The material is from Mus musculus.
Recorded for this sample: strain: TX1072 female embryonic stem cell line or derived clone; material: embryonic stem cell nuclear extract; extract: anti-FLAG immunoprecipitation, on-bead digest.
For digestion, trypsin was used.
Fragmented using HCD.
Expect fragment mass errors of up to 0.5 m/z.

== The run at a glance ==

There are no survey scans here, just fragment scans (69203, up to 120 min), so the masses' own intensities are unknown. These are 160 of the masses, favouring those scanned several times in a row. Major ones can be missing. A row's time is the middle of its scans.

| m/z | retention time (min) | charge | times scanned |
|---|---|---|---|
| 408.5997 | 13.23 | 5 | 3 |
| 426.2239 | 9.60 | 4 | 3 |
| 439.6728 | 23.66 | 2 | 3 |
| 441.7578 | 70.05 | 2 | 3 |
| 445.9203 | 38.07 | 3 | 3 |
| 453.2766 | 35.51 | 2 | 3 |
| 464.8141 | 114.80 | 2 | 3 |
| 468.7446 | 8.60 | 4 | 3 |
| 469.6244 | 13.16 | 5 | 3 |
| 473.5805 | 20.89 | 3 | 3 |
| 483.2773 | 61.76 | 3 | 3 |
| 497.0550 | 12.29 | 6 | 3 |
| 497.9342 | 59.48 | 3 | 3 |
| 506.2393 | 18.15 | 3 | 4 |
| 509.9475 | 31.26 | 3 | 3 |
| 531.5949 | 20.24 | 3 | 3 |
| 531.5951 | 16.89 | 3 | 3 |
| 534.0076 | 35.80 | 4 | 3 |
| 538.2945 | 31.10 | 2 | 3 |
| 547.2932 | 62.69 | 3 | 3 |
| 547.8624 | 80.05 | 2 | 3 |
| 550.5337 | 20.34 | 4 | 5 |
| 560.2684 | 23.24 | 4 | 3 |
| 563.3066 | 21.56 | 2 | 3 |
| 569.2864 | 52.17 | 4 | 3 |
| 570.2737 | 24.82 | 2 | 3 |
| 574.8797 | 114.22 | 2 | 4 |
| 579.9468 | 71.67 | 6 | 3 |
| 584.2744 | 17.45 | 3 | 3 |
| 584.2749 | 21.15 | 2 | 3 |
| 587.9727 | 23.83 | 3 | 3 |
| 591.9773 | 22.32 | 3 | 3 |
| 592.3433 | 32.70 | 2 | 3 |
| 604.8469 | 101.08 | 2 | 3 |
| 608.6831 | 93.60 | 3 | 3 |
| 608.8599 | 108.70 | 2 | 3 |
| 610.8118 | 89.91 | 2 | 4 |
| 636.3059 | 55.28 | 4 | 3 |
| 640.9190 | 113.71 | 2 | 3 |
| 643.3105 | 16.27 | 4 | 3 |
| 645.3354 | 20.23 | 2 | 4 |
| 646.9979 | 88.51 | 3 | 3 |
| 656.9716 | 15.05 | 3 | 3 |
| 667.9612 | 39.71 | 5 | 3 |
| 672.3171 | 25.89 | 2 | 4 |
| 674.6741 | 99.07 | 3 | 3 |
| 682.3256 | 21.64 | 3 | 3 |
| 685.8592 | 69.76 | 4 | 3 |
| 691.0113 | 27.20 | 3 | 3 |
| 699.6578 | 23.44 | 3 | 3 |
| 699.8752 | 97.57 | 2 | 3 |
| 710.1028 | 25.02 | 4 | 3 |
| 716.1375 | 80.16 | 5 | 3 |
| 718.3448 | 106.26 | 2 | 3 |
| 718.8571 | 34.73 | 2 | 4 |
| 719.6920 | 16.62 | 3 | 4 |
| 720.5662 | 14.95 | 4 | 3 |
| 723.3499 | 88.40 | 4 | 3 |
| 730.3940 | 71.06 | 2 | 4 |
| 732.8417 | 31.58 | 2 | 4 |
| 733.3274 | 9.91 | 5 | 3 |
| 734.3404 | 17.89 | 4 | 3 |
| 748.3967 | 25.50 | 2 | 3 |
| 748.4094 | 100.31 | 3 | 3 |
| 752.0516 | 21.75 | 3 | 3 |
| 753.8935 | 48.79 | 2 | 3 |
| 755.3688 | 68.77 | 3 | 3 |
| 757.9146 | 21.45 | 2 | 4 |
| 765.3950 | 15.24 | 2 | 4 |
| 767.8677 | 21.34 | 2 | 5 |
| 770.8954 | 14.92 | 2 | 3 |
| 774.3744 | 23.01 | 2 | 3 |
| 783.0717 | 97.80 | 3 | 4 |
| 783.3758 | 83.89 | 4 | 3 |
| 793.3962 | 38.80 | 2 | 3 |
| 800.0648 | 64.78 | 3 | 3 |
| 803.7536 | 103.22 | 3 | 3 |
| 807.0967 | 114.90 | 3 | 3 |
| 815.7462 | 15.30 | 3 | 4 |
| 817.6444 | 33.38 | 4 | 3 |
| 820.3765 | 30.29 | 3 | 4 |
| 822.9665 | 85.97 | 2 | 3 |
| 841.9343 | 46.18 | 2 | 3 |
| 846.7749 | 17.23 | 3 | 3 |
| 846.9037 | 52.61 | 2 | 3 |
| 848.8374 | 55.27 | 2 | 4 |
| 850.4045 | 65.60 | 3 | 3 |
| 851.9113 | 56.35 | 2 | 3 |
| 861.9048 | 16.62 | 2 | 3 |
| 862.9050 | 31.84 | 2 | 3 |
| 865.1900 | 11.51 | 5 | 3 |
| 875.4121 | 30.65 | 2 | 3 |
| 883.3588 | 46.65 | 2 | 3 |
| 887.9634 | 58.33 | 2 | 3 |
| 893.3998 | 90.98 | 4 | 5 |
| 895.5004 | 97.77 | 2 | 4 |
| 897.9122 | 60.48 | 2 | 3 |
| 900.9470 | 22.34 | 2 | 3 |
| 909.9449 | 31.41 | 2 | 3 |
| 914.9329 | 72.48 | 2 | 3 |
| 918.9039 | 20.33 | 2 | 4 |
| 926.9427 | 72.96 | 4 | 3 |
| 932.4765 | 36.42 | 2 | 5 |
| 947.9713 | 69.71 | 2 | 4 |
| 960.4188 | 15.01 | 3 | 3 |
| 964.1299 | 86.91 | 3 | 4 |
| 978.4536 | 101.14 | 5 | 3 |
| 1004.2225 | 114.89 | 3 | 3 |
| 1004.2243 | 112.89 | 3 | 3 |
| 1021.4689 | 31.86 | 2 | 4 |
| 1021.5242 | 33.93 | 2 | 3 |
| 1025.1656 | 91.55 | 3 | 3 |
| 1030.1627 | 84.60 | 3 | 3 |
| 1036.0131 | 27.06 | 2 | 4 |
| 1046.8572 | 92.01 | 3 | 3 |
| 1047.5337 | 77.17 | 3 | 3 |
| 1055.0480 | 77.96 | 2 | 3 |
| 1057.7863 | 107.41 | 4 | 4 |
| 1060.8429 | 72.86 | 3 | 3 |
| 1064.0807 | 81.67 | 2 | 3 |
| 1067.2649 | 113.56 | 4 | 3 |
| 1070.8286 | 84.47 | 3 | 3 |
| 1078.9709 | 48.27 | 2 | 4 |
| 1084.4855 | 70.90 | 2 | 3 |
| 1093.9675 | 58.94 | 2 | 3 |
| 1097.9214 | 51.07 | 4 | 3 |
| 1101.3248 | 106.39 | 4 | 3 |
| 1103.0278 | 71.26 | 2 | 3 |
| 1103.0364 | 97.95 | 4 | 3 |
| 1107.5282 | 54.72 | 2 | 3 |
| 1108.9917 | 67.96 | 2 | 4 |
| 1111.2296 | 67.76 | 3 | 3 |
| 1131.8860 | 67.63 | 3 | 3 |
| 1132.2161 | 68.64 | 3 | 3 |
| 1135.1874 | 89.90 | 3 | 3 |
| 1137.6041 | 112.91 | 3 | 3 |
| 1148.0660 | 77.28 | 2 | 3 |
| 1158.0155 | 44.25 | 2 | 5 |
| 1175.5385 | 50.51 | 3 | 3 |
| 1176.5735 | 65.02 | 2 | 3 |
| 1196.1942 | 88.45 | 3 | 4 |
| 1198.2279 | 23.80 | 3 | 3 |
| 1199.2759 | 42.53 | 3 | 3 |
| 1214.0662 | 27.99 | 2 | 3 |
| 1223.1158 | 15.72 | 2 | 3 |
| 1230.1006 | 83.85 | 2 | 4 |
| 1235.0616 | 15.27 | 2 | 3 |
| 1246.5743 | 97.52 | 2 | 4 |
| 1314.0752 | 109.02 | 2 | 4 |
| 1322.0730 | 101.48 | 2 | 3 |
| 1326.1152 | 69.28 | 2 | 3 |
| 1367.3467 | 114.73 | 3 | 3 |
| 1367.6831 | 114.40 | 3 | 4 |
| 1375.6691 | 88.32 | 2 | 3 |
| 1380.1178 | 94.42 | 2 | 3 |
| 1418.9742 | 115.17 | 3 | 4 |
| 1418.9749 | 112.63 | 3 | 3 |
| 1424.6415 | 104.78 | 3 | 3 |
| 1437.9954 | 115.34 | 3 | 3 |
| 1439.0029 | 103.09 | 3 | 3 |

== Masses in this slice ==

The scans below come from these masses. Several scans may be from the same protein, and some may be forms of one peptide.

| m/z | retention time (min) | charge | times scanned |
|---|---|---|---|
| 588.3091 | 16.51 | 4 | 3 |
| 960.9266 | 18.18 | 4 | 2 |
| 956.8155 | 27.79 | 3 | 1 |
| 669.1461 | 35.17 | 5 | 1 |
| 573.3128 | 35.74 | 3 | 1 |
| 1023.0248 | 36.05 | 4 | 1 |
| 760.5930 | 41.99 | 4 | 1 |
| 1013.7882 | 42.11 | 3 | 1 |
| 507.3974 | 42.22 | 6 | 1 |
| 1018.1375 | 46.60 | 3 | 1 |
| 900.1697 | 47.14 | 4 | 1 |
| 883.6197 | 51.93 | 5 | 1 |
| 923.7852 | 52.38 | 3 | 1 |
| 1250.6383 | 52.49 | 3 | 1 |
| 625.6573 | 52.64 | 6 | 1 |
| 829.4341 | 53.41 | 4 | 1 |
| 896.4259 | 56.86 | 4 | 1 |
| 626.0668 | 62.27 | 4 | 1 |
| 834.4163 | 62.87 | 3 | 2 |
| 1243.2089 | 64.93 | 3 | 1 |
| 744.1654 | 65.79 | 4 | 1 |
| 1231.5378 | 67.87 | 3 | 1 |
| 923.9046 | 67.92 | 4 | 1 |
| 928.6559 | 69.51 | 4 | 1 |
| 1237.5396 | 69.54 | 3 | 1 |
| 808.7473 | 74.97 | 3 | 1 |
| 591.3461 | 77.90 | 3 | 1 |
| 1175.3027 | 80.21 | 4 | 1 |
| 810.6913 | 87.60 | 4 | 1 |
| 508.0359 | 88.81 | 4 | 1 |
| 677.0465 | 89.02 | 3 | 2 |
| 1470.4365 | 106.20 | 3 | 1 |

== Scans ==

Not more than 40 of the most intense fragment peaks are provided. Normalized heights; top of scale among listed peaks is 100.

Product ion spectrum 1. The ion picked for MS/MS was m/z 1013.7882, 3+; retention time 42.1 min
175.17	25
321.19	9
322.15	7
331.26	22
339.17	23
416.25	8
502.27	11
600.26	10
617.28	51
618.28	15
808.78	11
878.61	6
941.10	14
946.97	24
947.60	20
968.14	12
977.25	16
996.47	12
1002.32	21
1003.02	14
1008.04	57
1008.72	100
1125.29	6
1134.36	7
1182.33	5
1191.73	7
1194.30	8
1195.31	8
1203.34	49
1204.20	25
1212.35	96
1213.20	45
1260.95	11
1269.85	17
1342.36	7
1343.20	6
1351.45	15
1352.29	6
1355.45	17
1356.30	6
Peak annotations: 175.17 y1 +R, 331.26 y2 +R, 977.25 y14 2+, 1212.35 y18 2+, 808.78 y18 3+, 1269.85 y19 2+ +D, 1351.45 y20 2+ +Y, 946.97 y21 3+ +H, 339.17 b3 +SNH, 502.27 b4 +Y, 617.28 b5 +D, 1355.45 b21 2+, 968.14 y14-H2O 2+, 1203.34 y18-H2O 2+, 1342.36 y20-H2O 2+, 321.19 b3-H2O, 600.26 b5-NH3, 941.10 y21-H2O 3+ or y21-NH3 3+, 1008.04 precursor-H2O 3+, 618.28 b5 isotope
Suggested sequence: SNHYDPEEDEEYYRKQLSYFDRR
Assignment confidence: good, 90%
Source protein: Tight junction protein 1 (Tjp1, P39447)

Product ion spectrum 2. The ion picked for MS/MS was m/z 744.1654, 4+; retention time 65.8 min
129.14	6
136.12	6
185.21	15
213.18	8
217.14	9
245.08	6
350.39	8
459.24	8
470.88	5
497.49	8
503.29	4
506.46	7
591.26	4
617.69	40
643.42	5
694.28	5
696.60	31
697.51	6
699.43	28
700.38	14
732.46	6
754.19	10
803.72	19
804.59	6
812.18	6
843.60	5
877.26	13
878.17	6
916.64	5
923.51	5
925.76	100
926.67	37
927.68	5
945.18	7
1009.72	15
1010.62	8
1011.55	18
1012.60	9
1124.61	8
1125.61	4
Peak annotations: 696.60 y13 2+, 754.19 y14 2+ +D, 503.29 y14 3+, 803.72 y15 2+ +V, 877.26 y16 2+ +F, 925.76 y17 2+ +P, 617.69 y17 3+, 213.18 b2 +LV, 470.88 b9 2+, 1011.55 b10 +A, 506.46 b10 2+, 1124.61 b11 +L, 129.14 y1-H2O, 916.64 y17-H2O 2+, 923.51 b9-NH3, 185.21 a2, 1012.60 b10 isotope, 1125.61 b11 isotope
Suggested sequence: LVQKGTEPSALPFVDPNARPLAPEVSIK
Assignment confidence: good, 90%
Source protein: Multifunctional protein CAD (Cad, B2RQC6)

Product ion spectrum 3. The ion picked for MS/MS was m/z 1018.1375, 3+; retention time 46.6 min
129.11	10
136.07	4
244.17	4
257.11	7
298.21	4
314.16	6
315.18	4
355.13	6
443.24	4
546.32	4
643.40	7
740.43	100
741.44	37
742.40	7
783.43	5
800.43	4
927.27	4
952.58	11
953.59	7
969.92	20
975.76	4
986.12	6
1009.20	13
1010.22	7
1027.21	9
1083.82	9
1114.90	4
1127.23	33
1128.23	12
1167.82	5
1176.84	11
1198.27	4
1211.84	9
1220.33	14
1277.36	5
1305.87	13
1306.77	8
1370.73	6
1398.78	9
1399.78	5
Peak annotations: 546.32 y5, 643.40 y6 +P, 740.43 y7 +P, 952.58 y9 +PD, 1027.21 y18 2+, 1083.82 y19 2+ +L, 1127.23 y20 2+ +S, 1176.84 y21 2+ +V, 1220.33 y22 2+ +S, 1277.36 y23 2+ +N, 1305.87 y24 2+ +G, 1398.78 y26 2+ +GE, 975.76 y27 3+ +Q, 129.11 b2 +GA, 257.11 b3 +Q, 314.16 b4 +G, 443.24 b5 +E, 800.43 b9, 1211.84 y22-NH3 2+, 783.43 b9-NH3, 136.07 Y immonium, 741.44 y7 isotope, 953.59 y9 isotope
Suggested sequence: GAQGEGNSVSLDFQNSYMSKPDPPPSQSK
Assignment confidence: firm, 99%
Source protein: Tight junction protein 1 (Tjp1, P39447)

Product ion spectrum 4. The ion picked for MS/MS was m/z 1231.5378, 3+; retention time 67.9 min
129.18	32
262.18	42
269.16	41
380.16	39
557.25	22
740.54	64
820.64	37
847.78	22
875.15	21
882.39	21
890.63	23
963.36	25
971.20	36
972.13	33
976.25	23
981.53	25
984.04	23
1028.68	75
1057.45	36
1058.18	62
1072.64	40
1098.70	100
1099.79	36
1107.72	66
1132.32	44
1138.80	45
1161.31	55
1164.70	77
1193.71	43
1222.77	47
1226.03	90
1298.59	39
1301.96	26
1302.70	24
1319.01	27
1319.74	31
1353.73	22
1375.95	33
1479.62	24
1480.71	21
Peak annotations: none
Suggested sequence: unassigned

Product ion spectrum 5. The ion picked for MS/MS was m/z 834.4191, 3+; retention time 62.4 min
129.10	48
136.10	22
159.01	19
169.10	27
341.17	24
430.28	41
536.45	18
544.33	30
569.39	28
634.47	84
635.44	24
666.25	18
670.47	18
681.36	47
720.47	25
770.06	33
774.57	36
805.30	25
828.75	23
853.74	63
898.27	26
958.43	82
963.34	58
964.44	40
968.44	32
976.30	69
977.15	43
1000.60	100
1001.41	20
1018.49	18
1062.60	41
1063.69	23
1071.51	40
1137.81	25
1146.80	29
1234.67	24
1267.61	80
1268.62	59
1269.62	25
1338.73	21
Peak annotations: 430.28 y4, 544.33 y5 +N, 681.36 y6 +H, 341.17 y6 2+, 968.44 y9 +SSI, 1071.51 y10 +C, 536.45 y10 2+, 1267.61 y12 +PV, 634.47 y12 2+, 1338.73 y13 +A, 720.47 y14 2+ +T, 770.06 y15 2+ +V, 805.30 y16 2+ +A, 898.27 y17 2+ +W, 1137.81 y20 2+ +WYE, 1062.60 b8, 1234.67 b10 +TA, 666.25 b11 2+ +P, 963.34 y18 2+ or b7, 828.75 precursor-H2O 3+, 136.10 Y immonium, 159.01 W immonium, 1063.69 b8 isotope, 1268.62 y12 isotope
Suggested sequence: KVWYEWAVTAPVCSSIHNPTGR
Assignment confidence: firm, 99%
Source protein: Protein arginine N-methyltransferase 5 (Prmt5, Q8CIG8)

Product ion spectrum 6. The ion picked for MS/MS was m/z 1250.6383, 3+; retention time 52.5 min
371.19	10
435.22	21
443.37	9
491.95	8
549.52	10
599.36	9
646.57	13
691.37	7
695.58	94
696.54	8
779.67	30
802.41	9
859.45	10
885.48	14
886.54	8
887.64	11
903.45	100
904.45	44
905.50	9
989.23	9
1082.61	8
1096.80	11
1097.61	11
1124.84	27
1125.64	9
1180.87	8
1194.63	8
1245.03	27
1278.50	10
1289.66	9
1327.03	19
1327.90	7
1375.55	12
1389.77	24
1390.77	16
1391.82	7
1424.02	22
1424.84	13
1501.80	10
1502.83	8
Peak annotations: 371.19 y3 +HSK, 1082.61 y10, 1389.77 y13 +PPL, 695.58 y13 2+, 779.67 y15 2+ +PA, 887.64 y17 2+ +SQ[Deamidated], 1327.03 y25 2+, 1375.55 y26 2+ +P, 435.22 b3 +RYD, 802.41 b7, 903.45 b8 +T, 549.52 b10 2+ +PP, 1194.63 b11 +P, 1501.80 b14 +PPL, 989.23 b18 2+, 491.95 b9-H2O 2+, 646.57 b12 2+ or y18 3+, 885.48 b8-H2O or y25 3+, 1278.50 b24 2+ or y24 2+, 1245.03 precursor-H2O 3+, 904.45 b8 isotope, 1390.77 y13 isotope, 1502.83 b14 isotope
Suggested sequence: RYDPAQATPPPPPLPSQYSQ[Deamidated]PAPPLSSSSLHIHSK
Assignment confidence: tentative, 50%
Other possibilities: RYDPAQATPPPPPLPSQ[Deamidated]YSQPAPPLSSSSLHIHSK (speculative, 20%); RYDPAQATPPPPPLPSQYSQPAPPLSSSSLHIHSK picked at isotope +1 (speculative, 10%); other (speculative, 20%)
Source protein: Tight junction protein 1 (Tjp1, P39447), if the peptide is right

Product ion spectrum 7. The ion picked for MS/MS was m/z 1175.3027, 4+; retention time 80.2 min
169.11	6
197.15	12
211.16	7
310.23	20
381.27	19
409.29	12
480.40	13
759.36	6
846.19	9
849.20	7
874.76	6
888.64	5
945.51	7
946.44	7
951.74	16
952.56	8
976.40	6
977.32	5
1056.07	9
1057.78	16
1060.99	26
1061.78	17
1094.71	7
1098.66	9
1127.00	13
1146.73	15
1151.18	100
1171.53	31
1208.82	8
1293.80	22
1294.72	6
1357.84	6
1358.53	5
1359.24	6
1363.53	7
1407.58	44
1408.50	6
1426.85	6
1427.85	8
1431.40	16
Peak annotations: 759.36 y5, 945.51 y6 +W, 1363.53 y9 +TWM, 1426.85 y22 2+, 951.74 y22 3+, 1056.07 y25 3+ +ENA, 1127.00 y27 3+ +VI, 197.15 b2 +VP, 310.23 b3 +L, 409.29 b4 +V, 480.40 b5 +A, 888.64 b16 2+, 169.11 a2, 381.27 a4
Suggested sequence: VPLVAPEDLRDDVIENAPTTHTEEYSGEEKTWMWWHNFR
Assignment confidence: good, 90%
Source protein: a variant or close relative of Protein arginine N-methyltransferase 5 (Prmt5, Q8CIG8)

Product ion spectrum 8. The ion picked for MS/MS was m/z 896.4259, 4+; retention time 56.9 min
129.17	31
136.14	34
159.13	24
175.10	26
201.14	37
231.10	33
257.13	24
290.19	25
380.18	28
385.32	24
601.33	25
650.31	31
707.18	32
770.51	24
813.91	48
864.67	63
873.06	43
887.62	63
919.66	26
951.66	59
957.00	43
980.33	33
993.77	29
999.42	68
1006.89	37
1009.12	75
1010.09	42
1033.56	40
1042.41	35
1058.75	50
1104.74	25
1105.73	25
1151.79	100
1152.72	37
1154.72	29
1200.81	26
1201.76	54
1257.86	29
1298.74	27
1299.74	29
Peak annotations: 175.10 y1 +R, 290.19 y2 +D, 770.51 y6, 1009.12 y19 2+, 1058.75 y20 2+ +V, 1257.86 y23 2+ +LVW, 201.14 b2 +EA, 1105.73 b20 2+, 919.66 y25 3+ or b16 2+, 1151.79 y21 2+ or y31 3+, 1200.81 y22 2+ or y10, 159.13 W immonium
Suggested sequence: EAIQQQQNQLVWVSEGKADGATSDDLDLHDDR picked at isotope +1
Assignment confidence: good, 85%
Other possibilities: other (speculative, 15%)
Source protein: Tight junction protein 1 (Tjp1, P39447)

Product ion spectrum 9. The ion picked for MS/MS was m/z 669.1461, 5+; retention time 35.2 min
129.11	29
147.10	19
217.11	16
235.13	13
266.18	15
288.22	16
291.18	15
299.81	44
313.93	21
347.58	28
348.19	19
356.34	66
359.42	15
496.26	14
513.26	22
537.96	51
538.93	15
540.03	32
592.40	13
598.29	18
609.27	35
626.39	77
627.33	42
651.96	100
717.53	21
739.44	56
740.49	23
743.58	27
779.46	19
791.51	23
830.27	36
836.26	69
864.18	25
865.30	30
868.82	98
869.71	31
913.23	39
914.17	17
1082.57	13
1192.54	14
Peak annotations: 147.10 y1 +K, 717.53 y6, 359.42 y6 2+, 1082.57 y9 +PTS[Phospho], 592.40 y10 2+ +T, 743.58 y13 2+ +SSK, 913.23 y16 2+ +PEL, 651.96 y17 3+ +K, 836.26 y22 3+, 868.82 y23 3+ +P, 513.26 b4, 626.39 b5 +L, 313.93 b5 2+, 739.44 b6 +L, 129.11 y1-H2O, 496.26 b4-NH3, 598.29 a5, 609.27 y16 3+ or b5-NH3, 627.33 b5 isotope, 740.49 b6 isotope
Suggested sequence: FNHNLLPSETVHKPELSSKTPTS[Phospho]PKTLMK
Assignment confidence: fair, 70%
Other possibilities: FNHNLLPSETVHKPELSSKT[Phospho]PTSPKTLMK (speculative, 10%); FNHNLLPSETVHKPELSSKTPT[Phospho]SPKTLMK (speculative, 5%); other (speculative, 15%)
Too few site-determining ions to place the modification firmly.
Source protein: Tight junction protein 1 (Tjp1, P39447)

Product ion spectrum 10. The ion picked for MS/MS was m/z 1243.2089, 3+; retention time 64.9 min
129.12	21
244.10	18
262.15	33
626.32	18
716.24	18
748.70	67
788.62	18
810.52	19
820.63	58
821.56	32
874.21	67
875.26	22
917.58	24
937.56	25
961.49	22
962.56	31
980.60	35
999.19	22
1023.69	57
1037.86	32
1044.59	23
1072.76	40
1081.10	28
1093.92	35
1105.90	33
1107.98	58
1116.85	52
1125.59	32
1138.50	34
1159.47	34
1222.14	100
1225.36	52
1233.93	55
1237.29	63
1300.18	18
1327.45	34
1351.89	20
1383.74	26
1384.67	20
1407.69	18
Peak annotations: 262.15 y2 +SR, 962.56 y8, 1125.59 y9 +Y, 748.70 y13 2+, 1327.45 y23 2+, 999.19 y26 3+ +LDL, 1138.50 y30 3+, 244.10 b3 +ADG, 961.49 b10, 1037.86 b19 2+, 1081.10 b20 2+ +S, 1116.85 b21 2+ +A
Suggested sequence: ADGATSDDLDLHDDRLSYLSAPGSEYSM[Oxidation]YSTDSR picked at isotope +1
Assignment confidence: good, 90%
Source protein: Tight junction protein 1 (Tjp1, P39447)

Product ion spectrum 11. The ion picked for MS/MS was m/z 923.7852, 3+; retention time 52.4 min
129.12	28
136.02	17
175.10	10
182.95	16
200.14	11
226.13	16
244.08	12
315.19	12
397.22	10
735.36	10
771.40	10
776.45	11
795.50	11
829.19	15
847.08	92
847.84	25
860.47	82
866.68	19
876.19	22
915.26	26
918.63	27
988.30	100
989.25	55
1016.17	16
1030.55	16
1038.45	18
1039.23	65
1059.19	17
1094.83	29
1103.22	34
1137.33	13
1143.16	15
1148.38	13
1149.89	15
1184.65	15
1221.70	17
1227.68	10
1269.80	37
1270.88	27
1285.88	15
Peak annotations: 397.22 y3 +YSK, 876.19 y15 2+, 988.30 y17 2+ +PQ, 1039.23 y18 2+ +T, 1103.22 y19 2+ +Q, 1184.65 y20 2+ +Y, 1285.88 y22 2+ +DS, 200.14 b2 +AQ, 315.19 b3 +D, 129.12 y1-H2O, 1221.70 y10-H2O, 182.95 b2-NH3, 776.45 b7-H2O, 136.02 Y immonium
Suggested sequence: AQDSYQTPQN[Deamidated]PSIVPRPSELYYSK
Assignment confidence: speculative, 20%
Other possibilities: AQDSYQTPQ[Deamidated]NPSIVPRPSELYYSK (speculative, 10%); AQDSYQ[Deamidated]TPQNPSIVPRPSELYYSK (speculative, 5%); other (fair, 65%)
Too few site-determining ions to place the modification firmly.
Source protein: Serine/threonine-protein kinase SMG1 (Smg1, Q8BKX6), if the peptide is right

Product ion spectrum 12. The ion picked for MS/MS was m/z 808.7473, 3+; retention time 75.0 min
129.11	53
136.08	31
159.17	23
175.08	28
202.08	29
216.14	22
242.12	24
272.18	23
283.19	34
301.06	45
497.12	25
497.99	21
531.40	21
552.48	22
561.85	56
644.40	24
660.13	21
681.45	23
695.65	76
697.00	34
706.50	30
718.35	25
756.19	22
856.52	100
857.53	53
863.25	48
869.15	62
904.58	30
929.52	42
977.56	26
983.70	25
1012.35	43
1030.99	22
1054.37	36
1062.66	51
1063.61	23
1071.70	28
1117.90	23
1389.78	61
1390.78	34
Peak annotations: 175.08 y1 +R, 272.18 y2 +P, 977.56 y8, 1389.78 y12, 695.65 y12 2+, 869.15 y15 2+ +AFE, 904.58 y16 2+ +A, 983.70 y18 2+ +GT, 1012.35 y19 2+ +G, 1062.66 y20 2+ +T, 202.08 b2 +NS, 301.06 b3 +V, 283.19 b3-H2O, 136.08 Y immonium, 1390.78 y12 isotope
Suggested sequence: NSVTGGTAAFEPSLDYCVVKIPR
Assignment confidence: good, 90%
Source protein: Multifunctional protein CAD (Cad, B2RQC6)

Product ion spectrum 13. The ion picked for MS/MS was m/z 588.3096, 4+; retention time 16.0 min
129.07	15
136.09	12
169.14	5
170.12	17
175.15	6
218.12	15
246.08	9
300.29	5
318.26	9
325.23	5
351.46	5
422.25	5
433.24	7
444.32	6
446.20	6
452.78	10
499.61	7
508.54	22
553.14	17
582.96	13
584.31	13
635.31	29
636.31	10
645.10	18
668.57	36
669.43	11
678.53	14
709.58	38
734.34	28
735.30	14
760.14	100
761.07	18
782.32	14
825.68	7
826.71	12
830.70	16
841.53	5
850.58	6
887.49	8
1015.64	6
Peak annotations: 175.15 y1 +R, 635.31 y5, 318.26 y5 2+, 782.32 y6 +F, 668.57 y11 2+, 446.20 y11 3+, 887.49 b8, 444.32 b8 2+, 508.54 b9 2+ +Q, 136.09 Y immonium, 636.31 y5 isotope
Suggested sequence: KSREDLSAQPVQTKFPAYER
Assignment confidence: good, 90%
Source protein: Tight junction protein 1 (Tjp1, P39447)

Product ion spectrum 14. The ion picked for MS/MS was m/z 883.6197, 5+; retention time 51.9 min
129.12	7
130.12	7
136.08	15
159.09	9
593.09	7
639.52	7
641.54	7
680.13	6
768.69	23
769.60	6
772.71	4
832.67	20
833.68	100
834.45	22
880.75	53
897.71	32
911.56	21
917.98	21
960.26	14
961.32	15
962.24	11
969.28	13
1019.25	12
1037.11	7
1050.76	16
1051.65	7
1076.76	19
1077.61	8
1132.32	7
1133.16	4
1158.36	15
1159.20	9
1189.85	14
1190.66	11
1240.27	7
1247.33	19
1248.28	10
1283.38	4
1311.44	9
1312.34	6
Peak annotations: 639.52 y10 2+, 833.68 y13 2+ +PYQ, 897.71 y14 2+ +Q, 1019.25 y16 2+ +DK, 1076.76 y17 2+ +D, 1158.36 y18 2+ +Y, 772.71 y18 3+, 1283.38 y20 2+ +SY, 917.98 y21 3+ +W, 768.69 b12 2+, 832.67 b13 2+ +Q, 969.28 b15 2+ +WS, 1050.76 b16 2+ +Y, 1132.32 b17 2+ +Y, 1189.85 b18 2+ +D, 1247.33 b19 2+ +D, 1311.44 b20 2+ +K, 136.08 Y immonium, 159.09 W immonium
Suggested sequence: LRFEDRIPTYEDQWSYYDDKQPYQPRPFENQHPR
Assignment confidence: good, 90%
Source protein: Tight junction protein 1 (Tjp1, P39447)

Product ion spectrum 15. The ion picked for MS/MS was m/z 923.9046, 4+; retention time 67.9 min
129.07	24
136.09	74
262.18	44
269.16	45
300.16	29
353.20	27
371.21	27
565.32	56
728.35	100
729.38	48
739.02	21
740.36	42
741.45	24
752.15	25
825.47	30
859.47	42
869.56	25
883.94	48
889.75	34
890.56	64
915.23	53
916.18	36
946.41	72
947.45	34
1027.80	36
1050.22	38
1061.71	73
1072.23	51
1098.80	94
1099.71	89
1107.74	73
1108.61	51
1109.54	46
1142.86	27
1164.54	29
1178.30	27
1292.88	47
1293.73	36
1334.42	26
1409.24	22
Peak annotations: none
Suggested sequence: unknown

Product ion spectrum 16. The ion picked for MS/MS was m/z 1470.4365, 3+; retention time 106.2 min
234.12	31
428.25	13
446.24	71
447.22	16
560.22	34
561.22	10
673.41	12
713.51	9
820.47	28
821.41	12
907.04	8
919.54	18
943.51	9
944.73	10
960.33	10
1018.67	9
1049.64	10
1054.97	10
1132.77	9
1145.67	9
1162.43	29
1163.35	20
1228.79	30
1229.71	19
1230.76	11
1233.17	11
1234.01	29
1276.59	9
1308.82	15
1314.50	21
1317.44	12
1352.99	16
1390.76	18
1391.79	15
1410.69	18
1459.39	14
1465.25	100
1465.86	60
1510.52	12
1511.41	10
Peak annotations: 234.12 y2 +SK, 446.24 y4 +PD, 560.22 y5 +N, 673.41 y6 +L, 820.47 y7 +F, 919.54 y8 +V, 1018.67 y9 +V, 1228.79 y11 +PI, 1391.79 y12 +Y, 1162.43 y19 2+, 1410.69 y24 2+, 1510.52 y26 2+ +VT, 1233.17 y32 3+, 713.51 b6, 1049.64 b9 +KHA, 1390.76 b12 +LLD, 1317.44 b23 2+, 428.25 y4-H2O, 1145.67 b10-NH3, 1352.99 b24 2+ or y23-H2O 2+, 447.22 y4 isotope, 561.22 y5 isotope, 821.41 y7 isotope, 1229.71 y11 isotope
Suggested sequence: QIIDQDKHALLDVTPNAVDRLNYAQWYPIVVFLNPDSK
Assignment confidence: good, 90%
Source protein: Tight junction protein 1 (Tjp1, P39447)

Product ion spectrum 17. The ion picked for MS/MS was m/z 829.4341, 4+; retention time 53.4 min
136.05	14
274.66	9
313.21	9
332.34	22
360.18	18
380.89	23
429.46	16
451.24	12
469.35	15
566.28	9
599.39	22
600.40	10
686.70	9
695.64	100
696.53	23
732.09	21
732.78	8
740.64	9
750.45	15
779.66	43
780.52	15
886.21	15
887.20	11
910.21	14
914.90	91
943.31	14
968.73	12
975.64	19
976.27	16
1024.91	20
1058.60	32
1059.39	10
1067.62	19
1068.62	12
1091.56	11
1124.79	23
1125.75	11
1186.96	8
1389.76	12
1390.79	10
Peak annotations: 1389.76 y13, 695.64 y13 2+, 779.66 y15 2+ +PA, 968.73 y18 2+ +YSQ, 1124.79 y21 2+ +PSQ, 469.35 b5, 566.28 b6 +P, 332.34 b7 2+ +P, 380.89 b8 2+ +P, 429.46 b9 2+ +P, 1067.62 b11 +PL, 451.24 b5-H2O, 136.05 Y immonium, 1068.62 b11 isotope, 1390.79 y13 isotope
Suggested sequence: PAQATPPPPPLPSQYSQPAPPLSSSSLHIHSK
Assignment confidence: good, 90%
Source protein: Tight junction protein 1 (Tjp1, P39447)

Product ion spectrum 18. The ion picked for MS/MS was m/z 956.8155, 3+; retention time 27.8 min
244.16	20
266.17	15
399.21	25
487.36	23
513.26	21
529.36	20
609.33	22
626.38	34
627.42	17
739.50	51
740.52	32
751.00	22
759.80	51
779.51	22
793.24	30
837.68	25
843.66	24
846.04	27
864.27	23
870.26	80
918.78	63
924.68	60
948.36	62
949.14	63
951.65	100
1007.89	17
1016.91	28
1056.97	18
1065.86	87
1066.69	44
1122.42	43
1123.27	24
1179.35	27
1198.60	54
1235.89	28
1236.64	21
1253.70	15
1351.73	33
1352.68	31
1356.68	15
Peak annotations: 244.16 y2 +PK, 529.36 y5 +PTS, 1351.73 y12, 1065.86 y19 2+, 1122.42 y20 2+ +L, 1235.89 y22 2+ +NL, 399.21 b3 +FNH, 513.26 b4 +N, 626.38 b5 +L, 739.50 b6 +L, 759.80 b13 2+, 1236.64 y11-H2O, 1253.70 y12-H3PO4, 609.33 b5-NH3, 1016.91 y18 2+ or y19-H3PO4 2+, 627.42 b5 isotope, 1352.68 y12 isotope
Suggested sequence: FNHNLLPSETVHKPELSSKT[Phospho]PTSPK
Assignment confidence: speculative, 35%
Other possibilities: FNHNLLPSETVHKPELSS[Phospho]KTPTSPK (speculative, 20%); FNHNLLPSETVHKPELS[Phospho]SKTPTSPK (speculative, 15%); FNHNLLPSETVHKPELSSKTPTS[Phospho]PK (speculative, 15%)
Too few site-determining ions to place the modification firmly.
Source protein: Tight junction protein 1 (Tjp1, P39447)

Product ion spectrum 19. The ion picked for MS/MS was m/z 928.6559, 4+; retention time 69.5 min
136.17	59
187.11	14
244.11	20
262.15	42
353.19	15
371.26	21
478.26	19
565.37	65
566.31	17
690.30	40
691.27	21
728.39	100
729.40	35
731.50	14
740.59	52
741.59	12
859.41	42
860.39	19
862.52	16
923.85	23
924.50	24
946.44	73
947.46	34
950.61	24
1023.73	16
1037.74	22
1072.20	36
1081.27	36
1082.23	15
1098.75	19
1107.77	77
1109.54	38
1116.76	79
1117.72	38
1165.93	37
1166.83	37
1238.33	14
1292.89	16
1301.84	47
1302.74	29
Peak annotations: 262.15 y2 +SR, 478.26 y4 +TD, 565.37 y5 +S, 728.39 y6 +Y, 859.41 y7 +M, 946.44 y8 +S, 1109.54 y9 +Y, 740.59 y13 2+, 187.11 b2 +AD, 244.11 b3 +G, 1037.74 b19 2+, 1081.27 b20 2+ +S, 1116.76 b21 2+ +A, 1301.84 b25 2+, 1072.20 b20-H2O 2+, 1107.77 b21-H2O 2+, 1292.89 b25-H2O 2+, 136.17 Y immonium, 566.31 y5 isotope, 729.40 y6 isotope, 860.39 y7 isotope, 947.46 y8 isotope
Suggested sequence: ADGATSDDLDLHDDRLSYLSAPGSEYSMYSTDSR picked at isotope +1
Assignment confidence: tentative, 40%
Other possibilities: other (tentative, 60%)
Source protein: Tight junction protein 1 (Tjp1, P39447), if the peptide is right

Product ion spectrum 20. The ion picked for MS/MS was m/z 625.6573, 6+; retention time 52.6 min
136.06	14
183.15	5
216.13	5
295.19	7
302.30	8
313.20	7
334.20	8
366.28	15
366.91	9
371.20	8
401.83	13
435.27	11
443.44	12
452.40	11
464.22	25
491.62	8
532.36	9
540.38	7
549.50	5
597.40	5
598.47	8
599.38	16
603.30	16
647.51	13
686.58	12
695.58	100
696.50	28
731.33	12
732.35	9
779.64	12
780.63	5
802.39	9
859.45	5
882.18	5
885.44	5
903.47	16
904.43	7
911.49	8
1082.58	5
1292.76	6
Compared with scan 17, this peptide measures about 434.19 Da heavier. Recurring here: scan 17's y13 2+ and y15 2+. Moved by the same mass, divided by the ion's charge: scan 17's b5 to 903.47 (b8 here), b7 2+ to 549.50 (b10 2+ here).
Peak annotations: 371.20 y3 +HSK, 1082.58 y10, 598.47 y11 2+ +L, 1292.76 y12 +P, 695.58 y13 2+ +P, 779.64 y15 2+ +PA, 435.27 b3 +RYD, 532.36 b4 +P, 603.30 b5 +A, 731.33 b6 +Q, 366.28 b6 2+, 802.39 b7 +A, 401.83 b7 2+, 903.47 b8 +T, 452.40 b8 2+, 549.50 b10 2+ +PP, 216.13 y2-H2O, 885.44 b8-H2O, 136.06 Y immonium, 904.43 b8 isotope
Suggested sequence: RYDPAQATPPPPPLPSQYSQPAPPLSSSSLHIHSK
Assignment confidence: good, 90%
Source protein: Tight junction protein 1 (Tjp1, P39447)

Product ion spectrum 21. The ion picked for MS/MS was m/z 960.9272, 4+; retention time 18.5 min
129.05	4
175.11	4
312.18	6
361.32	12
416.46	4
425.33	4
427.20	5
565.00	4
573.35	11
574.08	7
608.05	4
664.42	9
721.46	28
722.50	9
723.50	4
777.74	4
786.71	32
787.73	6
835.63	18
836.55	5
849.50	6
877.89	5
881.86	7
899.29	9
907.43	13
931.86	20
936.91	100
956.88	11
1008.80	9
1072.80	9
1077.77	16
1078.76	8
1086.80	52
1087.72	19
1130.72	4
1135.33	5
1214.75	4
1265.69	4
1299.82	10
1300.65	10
Peak annotations: 312.18 y2 +HR, 425.33 y3 +I, 721.46 y6 +PQA, 361.32 y6 2+, 849.50 y7 +Q, 573.35 y10 2+ +PQA, 835.63 y14 2+, 1086.80 b19 2+, 1135.33 b20 2+ +P, 931.86 b24 3+, 1214.75 y11-H3PO4, 608.05 y11-H3PO4 2+, 664.42 b18-H2O 3+, 1077.77 b19-H2O 2+, 1299.82 b23-H3PO4 2+, 786.71 y14-H3PO4 2+ or y13 2+, 899.29 b24-H3PO4 3+ or b23 3+, 936.91 precursor-H3PO4 4+, 956.88 precursor-H2O 4+, 722.50 y6 isotope
Suggested sequence: SSEPVREDSSGMHHENQTYPPYS[Phospho]PQAQPQAIHR
Assignment confidence: good, 85%
Other possibilities: other (speculative, 15%)
Source protein: Tight junction protein 1 (Tjp1, P39447)

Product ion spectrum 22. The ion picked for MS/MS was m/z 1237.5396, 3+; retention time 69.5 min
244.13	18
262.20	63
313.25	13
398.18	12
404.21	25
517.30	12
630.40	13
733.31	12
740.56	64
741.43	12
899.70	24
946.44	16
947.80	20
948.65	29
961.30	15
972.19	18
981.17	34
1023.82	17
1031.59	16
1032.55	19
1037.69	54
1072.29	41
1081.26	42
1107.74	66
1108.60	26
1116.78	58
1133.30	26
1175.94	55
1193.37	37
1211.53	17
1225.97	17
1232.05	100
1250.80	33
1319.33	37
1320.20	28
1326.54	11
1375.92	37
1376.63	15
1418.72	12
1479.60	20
Peak annotations: 262.20 y2 +SR, 946.44 y8, 1479.60 y13, 740.56 y13 2+, 1250.80 y22 2+, 1319.33 y23 2+ +H, 1375.92 y24 2+ +L, 1133.30 y30 3+, 1175.94 y32 3+ +GA, 244.13 b3 +ADG, 733.31 b8, 961.30 b10 +LD, 1211.53 b12 +LH, 1326.54 b13 +D, 899.70 b17 2+, 981.17 b18 2+ +Y, 1037.69 b19 2+ +L, 1081.26 b20 2+ +S, 1116.78 b21 2+ +A, 948.65 y17-H2O 2+, 398.18 b5-H2O, 972.19 b18-H2O 2+, 1072.29 b20-H2O 2+, 1107.74 b21-H2O 2+, 1193.37 y21 2+ or b23 2+
Suggested sequence: ADGATSDDLDLHDDRLSYLSAPGSEYSMYSTDSR
Assignment confidence: good, 90%
Source protein: Tight junction protein 1 (Tjp1, P39447)

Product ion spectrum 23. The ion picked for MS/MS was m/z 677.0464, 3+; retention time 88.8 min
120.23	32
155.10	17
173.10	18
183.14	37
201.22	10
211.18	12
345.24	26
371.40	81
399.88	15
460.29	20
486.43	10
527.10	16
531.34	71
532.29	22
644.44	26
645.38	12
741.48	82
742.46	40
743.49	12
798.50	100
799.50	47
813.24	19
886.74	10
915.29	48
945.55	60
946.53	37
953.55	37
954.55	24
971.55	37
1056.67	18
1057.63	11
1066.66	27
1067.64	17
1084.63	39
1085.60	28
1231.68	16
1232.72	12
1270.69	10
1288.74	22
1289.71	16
Peak annotations: 345.24 y3 +VAR, 460.29 y4 +D, 531.34 y5 +A, 644.44 y6 +I, 741.48 y7 +P, 371.40 y7 2+, 798.50 y8 +G, 399.88 y8 2+, 945.55 y9 +F, 813.24 y15 2+, 886.74 y16 2+ +F, 915.29 y17 2+ +G, 201.22 b2 +EA, 971.55 b9, 486.43 b9 2+, 1084.63 b10 +I, 1231.68 b11 +F, 1288.74 b12 +G, 183.14 b2-H2O, 953.55 b9-H2O, 1066.66 b10-H2O, 1270.69 b12-H2O, 1056.67 a10, 173.10 a2 or y3 2+, 120.23 F immonium, 532.29 y5 isotope, 645.38 y6 isotope, 742.46 y7 isotope, 799.50 y8 isotope, 946.53 y9 isotope, 954.55 b9-H2O isotope, 1067.64 b10-H2O isotope, 1085.60 b10 isotope, 1232.72 b11 isotope, 1289.71 b12 isotope
Suggested sequence: EAGFLRPVTIFGPIADVAR
Assignment confidence: firm, 99%
Source protein: Tight junction protein 1 (Tjp1, P39447)

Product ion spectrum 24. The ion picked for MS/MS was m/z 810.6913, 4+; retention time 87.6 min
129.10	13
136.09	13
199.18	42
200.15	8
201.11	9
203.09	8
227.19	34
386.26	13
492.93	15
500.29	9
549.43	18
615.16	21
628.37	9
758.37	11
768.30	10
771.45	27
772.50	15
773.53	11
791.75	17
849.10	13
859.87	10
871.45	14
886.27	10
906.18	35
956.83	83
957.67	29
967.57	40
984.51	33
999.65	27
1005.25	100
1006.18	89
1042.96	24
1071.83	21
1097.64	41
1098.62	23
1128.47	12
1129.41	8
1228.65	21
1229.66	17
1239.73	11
Peak annotations: 386.26 y4, 500.29 y5 +N, 771.45 y8 +GVD, 1239.73 y12, 791.75 y16 2+, 906.18 y18 2+ +ND, 956.83 y19 2+ +T, 1071.83 y21 2+ +MV, 1128.47 y22 2+ +L, 1005.25 y30 3+, 1042.96 y31 3+ +L, 227.19 b2 +IL, 984.51 b10, 492.93 b10 2+, 1097.64 b11 +L, 549.43 b11 2+, 1228.65 b12 +M, 129.10 y1-H2O, 201.11 y2-NH3, 199.18 a2, 615.16 b12 2+ or y6, 849.10 y17 2+ or b17-H2O 2+, 967.57 b10-NH3 or y29 3+, 772.50 y8 isotope, 1098.62 b11 isotope, 1229.66 b12 isotope
Suggested sequence: ILLSSGRDAALMVTNDGATILKNIGVDNPAAK picked at isotope +1
Assignment confidence: tentative, 50%
Other possibilities: ILLSSGRDAALMVTN[Deamidated]DGATILKNIGVDNPAAK (speculative, 25%); ILLSSGRDAALMVTNDGATILKN[Deamidated]IGVDNPAAK (speculative, 10%); other (speculative, 15%)
Source protein: T-complex protein 1 subunit beta (Cct2, P80314)

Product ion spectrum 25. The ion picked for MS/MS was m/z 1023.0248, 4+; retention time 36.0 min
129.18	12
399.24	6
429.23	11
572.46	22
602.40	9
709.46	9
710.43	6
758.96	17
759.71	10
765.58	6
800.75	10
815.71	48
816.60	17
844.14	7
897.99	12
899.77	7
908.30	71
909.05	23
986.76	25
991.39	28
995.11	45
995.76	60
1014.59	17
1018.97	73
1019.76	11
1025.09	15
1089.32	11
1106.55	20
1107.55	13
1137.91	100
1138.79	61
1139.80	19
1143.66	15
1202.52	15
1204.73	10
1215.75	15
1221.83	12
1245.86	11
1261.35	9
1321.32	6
Peak annotations: 399.24 y3 +HDK, 1202.52 y10, 1089.32 y21 2+, 1137.91 y22 2+ +P, 758.96 y22 3+, 995.11 y29 3+, 572.46 b5, 1106.55 b10, 602.40 b11 2+ +P, 800.75 b15 2+, 844.14 b16 2+ +S, 908.30 b17 2+ +K, 1204.73 b24 2+, 129.18 y1-H2O, 1321.32 y26-H2O 2+, 429.23 a4, 1107.55 b10 isotope
Suggested sequence: KDVNDTASFKPPEVASKPPGASLAGPKPVPQSQFSEHDK picked at isotope +1
Assignment confidence: fair, 80%
Other possibilities: other (speculative, 20%)
Source protein: Tight junction protein 1 (Tjp1, P39447), if the peptide is right

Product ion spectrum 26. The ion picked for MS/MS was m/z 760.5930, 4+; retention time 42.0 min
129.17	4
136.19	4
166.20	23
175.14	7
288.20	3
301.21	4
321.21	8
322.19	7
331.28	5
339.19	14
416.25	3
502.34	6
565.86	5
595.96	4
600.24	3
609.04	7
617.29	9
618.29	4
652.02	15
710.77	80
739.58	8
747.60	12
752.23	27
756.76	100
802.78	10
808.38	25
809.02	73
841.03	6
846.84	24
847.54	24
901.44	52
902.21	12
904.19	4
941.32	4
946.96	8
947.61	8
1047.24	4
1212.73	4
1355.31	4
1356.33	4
The same neutral mass as scan 1, in a different charge state and at about the same time. The peaks in common include that scan's b3, b4, b5, b21 2+, y1, y2, y18 3+ and y21 3+.
Peak annotations: 175.14 y1 +R, 331.28 y2 +R, 166.20 y2 2+, 1212.73 y9, 565.86 y12 3+ +YYR, 652.02 y14 3+ +EE, 808.38 y18 3+, 846.84 y19 3+ +D, 901.44 y20 3+ +Y, 946.96 y21 3+ +H, 339.19 b3 +SNH, 502.34 b4 +Y, 617.29 b5 +D, 1355.31 b21 2+, 321.21 b3-H2O, 600.24 b5-NH3, 802.78 y18-H2O 3+ or y18-NH3 3+, 136.19 Y immonium, 618.29 b5 isotope
Suggested sequence: SNHYDPEEDEEYYRKQLSYFDRR
Assignment confidence: firm, 99%
Source protein: Tight junction protein 1 (Tjp1, P39447)

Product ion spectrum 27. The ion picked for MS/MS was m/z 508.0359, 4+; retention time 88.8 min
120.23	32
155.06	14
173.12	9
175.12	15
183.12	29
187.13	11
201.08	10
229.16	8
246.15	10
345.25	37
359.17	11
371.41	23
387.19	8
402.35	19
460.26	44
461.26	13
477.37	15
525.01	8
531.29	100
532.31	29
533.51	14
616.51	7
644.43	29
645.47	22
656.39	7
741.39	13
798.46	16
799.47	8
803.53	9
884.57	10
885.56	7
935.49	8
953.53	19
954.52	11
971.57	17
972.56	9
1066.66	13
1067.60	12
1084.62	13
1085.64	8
Same neutral mass as scan 23, in a different charge state and at about the same time. Shared peaks include scan 23's b10, y3, y4, y5, y6, y7, y7 2+ and y8.
Peak annotations: 175.12 y1 +R, 246.15 y2 +A, 345.25 y3 +V, 460.26 y4 +D, 531.29 y5 +A, 644.43 y6 +I, 741.39 y7 +P, 371.41 y7 2+, 798.46 y8 +G, 201.08 b2 +EA, 971.57 b9, 1084.62 b10 +I, 616.51 b11 2+ +F, 229.16 y2-NH3, 183.12 b2-H2O, 387.19 b4-H2O, 656.39 b6-H2O, 953.53 b9-H2O, 477.37 b9-H2O 2+, 1066.66 b10-H2O, 173.12 a2 or y3 2+, 120.23 F immonium, 461.26 y4 isotope, 532.31 y5 isotope, 799.47 y8 isotope, 954.52 b9-H2O isotope, 972.56 b9 isotope, 1085.64 b10 isotope
Suggested sequence: EAGFLRPVTIFGPIADVAR
Assignment confidence: firm, 99%
Source protein: Tight junction protein 1 (Tjp1, P39447)

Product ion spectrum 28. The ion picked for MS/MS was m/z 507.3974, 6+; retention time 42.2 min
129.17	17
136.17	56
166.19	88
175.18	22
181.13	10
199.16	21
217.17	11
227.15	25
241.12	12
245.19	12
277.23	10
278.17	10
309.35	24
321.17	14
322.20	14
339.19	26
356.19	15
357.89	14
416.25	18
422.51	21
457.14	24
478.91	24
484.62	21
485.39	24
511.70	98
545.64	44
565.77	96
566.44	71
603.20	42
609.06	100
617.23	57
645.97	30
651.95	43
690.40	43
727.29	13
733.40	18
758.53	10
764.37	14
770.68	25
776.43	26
The same neutral mass as scan 1, in a different charge state and at about the same time. Shared peaks include scan 1's b3, b5 and y1.
Peak annotations: 175.18 y1 +R, 166.19 y2 2+ +R, 478.91 y7 2+, 511.70 y11 3+, 565.77 y12 3+ +Y, 651.95 y14 3+ +EE, 690.40 y15 3+ +D, 339.19 b3 +SNH, 617.23 b5 +YD, 309.35 b5 2+, 357.89 b6 2+ +P, 321.17 b3-H2O, 422.51 b7 2+ or y6 2+, 609.06 b10 2+ or y13 3+, 733.40 y16 3+ or b17 3+, 136.17 Y immonium
Suggested sequence: SNHYDPEEDEEYYRKQLSYFDRR
Assignment confidence: firm, 99%
Source protein: Tight junction protein 1 (Tjp1, P39447)

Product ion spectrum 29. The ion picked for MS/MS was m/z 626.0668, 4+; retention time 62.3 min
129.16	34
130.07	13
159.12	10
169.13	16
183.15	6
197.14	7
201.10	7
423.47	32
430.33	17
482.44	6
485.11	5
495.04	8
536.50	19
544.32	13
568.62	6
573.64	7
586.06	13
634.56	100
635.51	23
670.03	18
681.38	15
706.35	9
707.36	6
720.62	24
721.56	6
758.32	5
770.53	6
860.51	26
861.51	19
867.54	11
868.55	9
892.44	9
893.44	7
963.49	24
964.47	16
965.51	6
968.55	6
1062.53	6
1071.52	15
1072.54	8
The same neutral mass as scan 5, at another charge and at about the same time. Recurring here: that scan's y4, y5, y6, y9, y10, y10 2+, y12 2+ and y14 2+.
Peak annotations: 430.33 y4, 544.32 y5 +N, 681.38 y6 +H, 968.55 y9 +SSI, 1071.52 y10 +C, 536.50 y10 2+, 586.06 y11 2+ +V, 634.56 y12 2+ +P, 423.47 y12 3+, 670.03 y13 2+ +A, 720.62 y14 2+ +T, 706.35 b5, 892.44 b6 +W, 963.49 b7 +A, 482.44 b7 2+, 1062.53 b8 +V, 159.12 W immonium, 893.44 b6 isotope, 964.47 b7 isotope, 1072.54 y10 isotope
Suggested sequence: KVWYEWAVTAPVCSSIHNPTGR
Assignment confidence: firm, 99%
Source protein: Protein arginine N-methyltransferase 5 (Prmt5, Q8CIG8)

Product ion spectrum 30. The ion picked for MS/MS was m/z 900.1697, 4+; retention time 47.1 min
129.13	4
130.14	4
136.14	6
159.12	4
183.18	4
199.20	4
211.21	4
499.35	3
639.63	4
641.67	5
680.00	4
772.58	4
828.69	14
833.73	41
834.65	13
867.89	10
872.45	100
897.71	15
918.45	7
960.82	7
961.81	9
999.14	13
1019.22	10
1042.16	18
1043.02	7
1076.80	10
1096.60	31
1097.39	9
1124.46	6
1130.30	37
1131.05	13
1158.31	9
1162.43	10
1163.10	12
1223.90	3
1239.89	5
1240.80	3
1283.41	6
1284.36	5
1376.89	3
Relative to scan 14, the neutral mass is about 816.41 Da lighter. Shared peaks include scan 14's y10 2+, y13 2+, y14 2+, y16 2+, y17 2+, y18 2+ and y18 3+.
Peak annotations: 639.63 y10 2+, 833.73 y13 2+ +PYQ, 897.71 y14 2+ +Q, 961.81 y15 2+ +K, 641.67 y15 3+, 1019.22 y16 2+ +D, 680.00 y16 3+, 1076.80 y17 2+ +D, 1158.31 y18 2+ +Y, 772.58 y18 3+, 1239.89 y19 2+ +Y, 999.14 y23 3+, 1042.16 y24 3+ +E, 1130.30 y26 3+ +TY, 1162.43 y27 3+ +P, 211.21 b2 +IP, 183.18 a2, 1096.60 y25 3+ or b17 2+, 136.14 Y immonium, 159.12 W immonium
Suggested sequence: IPTYEDQWSYYDDKQPYQPRPFENQHPR
Assignment confidence: firm, 99%
Source protein: Tight junction protein 1 (Tjp1, P39447)

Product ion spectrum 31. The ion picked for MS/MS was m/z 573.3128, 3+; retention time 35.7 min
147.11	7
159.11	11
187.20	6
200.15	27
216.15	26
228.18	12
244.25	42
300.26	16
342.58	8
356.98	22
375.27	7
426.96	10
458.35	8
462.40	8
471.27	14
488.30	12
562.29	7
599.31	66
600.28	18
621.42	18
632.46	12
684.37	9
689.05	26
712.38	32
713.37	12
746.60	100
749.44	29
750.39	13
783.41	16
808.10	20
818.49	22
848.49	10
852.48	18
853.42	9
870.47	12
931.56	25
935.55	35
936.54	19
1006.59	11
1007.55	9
Peak annotations: 147.11 y1 +K, 244.25 y2 +P, 458.35 y4 +TL, 621.42 y5 +Y, 749.44 y6 +Q, 375.27 y6 2+, 848.49 y7 +V, 935.55 y8 +S, 1006.59 y9 +A, 689.05 y12 2+ +EQL, 471.27 b4, 599.31 b5 +Q, 300.26 b5 2+, 712.38 b6 +L, 356.98 b6 2+, 783.41 b7 +A, 870.47 b8 +S, 852.48 b8-H2O, 426.96 b8-H2O 2+, 684.37 a6, 600.28 b5 isotope, 713.37 b6 isotope, 750.39 y6 isotope, 853.42 b8-H2O isotope, 936.54 y8 isotope
Suggested sequence: NRAEQLASVQYTLPK
Assignment confidence: firm, 99%
Source protein: Tight junction protein 1 (Tjp1, P39447)

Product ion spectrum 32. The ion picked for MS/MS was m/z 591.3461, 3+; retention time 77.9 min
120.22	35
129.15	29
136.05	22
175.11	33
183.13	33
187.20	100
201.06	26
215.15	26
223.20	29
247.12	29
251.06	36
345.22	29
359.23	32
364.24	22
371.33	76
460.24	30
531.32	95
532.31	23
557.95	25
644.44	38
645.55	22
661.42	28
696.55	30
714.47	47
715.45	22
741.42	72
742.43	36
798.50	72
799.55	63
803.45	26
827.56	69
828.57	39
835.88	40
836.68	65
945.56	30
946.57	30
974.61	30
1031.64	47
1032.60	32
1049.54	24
Compared with scan 27, this peptide measures about 257.10 Da lighter. The peaks in common include scan 27's y1, y3, y4, y5, y6, y7, y7 2+ and y8. Moved by the same mass: scan 27's b10 to 827.56 (b7 here).
Peak annotations: 175.11 y1 +R, 345.22 y3 +VA, 460.24 y4 +D, 531.32 y5 +A, 644.44 y6 +I, 741.42 y7 +P, 371.33 y7 2+, 798.50 y8 +G, 945.56 y9 +F, 827.56 b7, 974.61 b8 +F, 1031.64 b9 +G, 696.55 b6-H2O, 714.47 b6 or b13 2+, 120.22 F immonium, 532.31 y5 isotope, 742.43 y7 isotope, 828.57 b7 isotope, 1032.60 b9 isotope
Suggested sequence: FLRPVTIFGPIADVAR
Assignment confidence: firm, 99%
Source protein: Tight junction protein 1 (Tjp1, P39447)

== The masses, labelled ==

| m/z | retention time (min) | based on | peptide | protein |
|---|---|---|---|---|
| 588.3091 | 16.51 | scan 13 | KSREDLSAQPVQTKFPAYER | Tjp1 |
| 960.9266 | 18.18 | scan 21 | SSEPVREDSSGMHHENQTYPPYS[Phospho]PQAQPQAIHR | Tjp1 |
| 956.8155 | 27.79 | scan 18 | FNHNLLPSETVHKPELSSKT[Phospho]PTSPK (site uncertain) | Tjp1 |
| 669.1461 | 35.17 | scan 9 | FNHNLLPSETVHKPELSSKTPTS[Phospho]PKTLMK (site uncertain) | Tjp1 |
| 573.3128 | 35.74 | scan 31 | NRAEQLASVQYTLPK | Tjp1 |
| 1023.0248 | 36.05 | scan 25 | KDVNDTASFKPPEVASKPPGASLAGPKPVPQSQFSEHDK picked at isotope +1 (uncertain) | Tjp1, if the peptide is right |
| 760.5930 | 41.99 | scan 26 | SNHYDPEEDEEYYRKQLSYFDRR | Tjp1 |
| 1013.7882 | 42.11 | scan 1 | SNHYDPEEDEEYYRKQLSYFDRR | Tjp1 |
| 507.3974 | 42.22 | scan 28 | SNHYDPEEDEEYYRKQLSYFDRR | Tjp1 |
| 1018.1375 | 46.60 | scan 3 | GAQGEGNSVSLDFQNSYMSKPDPPPSQSK | Tjp1 |
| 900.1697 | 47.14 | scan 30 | IPTYEDQWSYYDDKQPYQPRPFENQHPR | Tjp1 |
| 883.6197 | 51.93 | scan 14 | LRFEDRIPTYEDQWSYYDDKQPYQPRPFENQHPR | Tjp1 |
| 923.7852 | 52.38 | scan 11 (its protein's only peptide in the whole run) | AQDSYQTPQN[Deamidated]PSIVPRPSELYYSK (only a guess) | Smg1, if the peptide is right (rests on one peptide) |
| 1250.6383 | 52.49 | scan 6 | RYDPAQATPPPPPLPSQYSQ[Deamidated]PAPPLSSSSLHIHSK (only a guess) | Tjp1, if the peptide is right |
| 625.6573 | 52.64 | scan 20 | RYDPAQATPPPPPLPSQYSQPAPPLSSSSLHIHSK | Tjp1 |
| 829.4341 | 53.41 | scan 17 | PAQATPPPPPLPSQYSQPAPPLSSSSLHIHSK | Tjp1 |
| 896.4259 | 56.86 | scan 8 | EAIQQQQNQLVWVSEGKADGATSDDLDLHDDR picked at isotope +1 | Tjp1 |
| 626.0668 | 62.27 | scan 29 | KVWYEWAVTAPVCSSIHNPTGR | Prmt5 |
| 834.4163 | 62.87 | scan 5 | KVWYEWAVTAPVCSSIHNPTGR | Prmt5 |
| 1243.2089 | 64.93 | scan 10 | ADGATSDDLDLHDDRLSYLSAPGSEYSM[Oxidation]YSTDSR picked at isotope +1 | Tjp1 |
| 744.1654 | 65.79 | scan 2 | LVQKGTEPSALPFVDPNARPLAPEVSIK | Cad |
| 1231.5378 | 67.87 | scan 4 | unassigned | - |
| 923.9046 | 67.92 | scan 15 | unassigned | - |
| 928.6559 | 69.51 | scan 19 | ADGATSDDLDLHDDRLSYLSAPGSEYSMYSTDSR picked at isotope +1 (only a guess) | Tjp1, if the peptide is right |
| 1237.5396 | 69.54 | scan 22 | ADGATSDDLDLHDDRLSYLSAPGSEYSMYSTDSR | Tjp1 |
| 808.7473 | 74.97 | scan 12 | NSVTGGTAAFEPSLDYCVVKIPR | Cad |
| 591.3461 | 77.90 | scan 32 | FLRPVTIFGPIADVAR | Tjp1 |
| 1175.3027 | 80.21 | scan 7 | VPLVAPEDLRDDVIENAPTTHTEEYSGEEKTWMWWHNFR | a variant or close relative of Prmt5 |
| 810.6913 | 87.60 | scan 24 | ILLSSGRDAALMVTNDGATILKNIGVDNPAAK picked at isotope +1 (modification uncertain) | Cct2 |
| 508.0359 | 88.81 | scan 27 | EAGFLRPVTIFGPIADVAR | Tjp1 |
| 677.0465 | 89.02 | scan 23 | EAGFLRPVTIFGPIADVAR | Tjp1 |
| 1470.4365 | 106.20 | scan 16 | QIIDQDKHALLDVTPNAVDRLNYAQWYPIVVFLNPDSK | Tjp1 |

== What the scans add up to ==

- Scans 1, 3, 8, 9, 10, 13, 14, 16, 17, 18, 20, 21, 22, 23, 26, 27, 28, 30, 31 and 32: 16 peptides of Tight junction protein 1 (Tjp1, P39447). These scans cover residues 578-592, 616-635, 640-658, 696-733, 788-838, 877-909, 1078-1111, 1342-1364, 1416-1479 and 1545-1573 of its 1745 residues. Scans 6, 19 and 25 may belong here too.
- Scans 2 and 12: 2 peptides of Multifunctional protein CAD (Cad, B2RQC6). These scans cover residues 138-165 and 720-742 of its 2225 residues.
- Scans 5, 7 and 29: 2 peptides of Protein arginine N-methyltransferase 5 (Prmt5, Q8CIG8) or of its close relatives.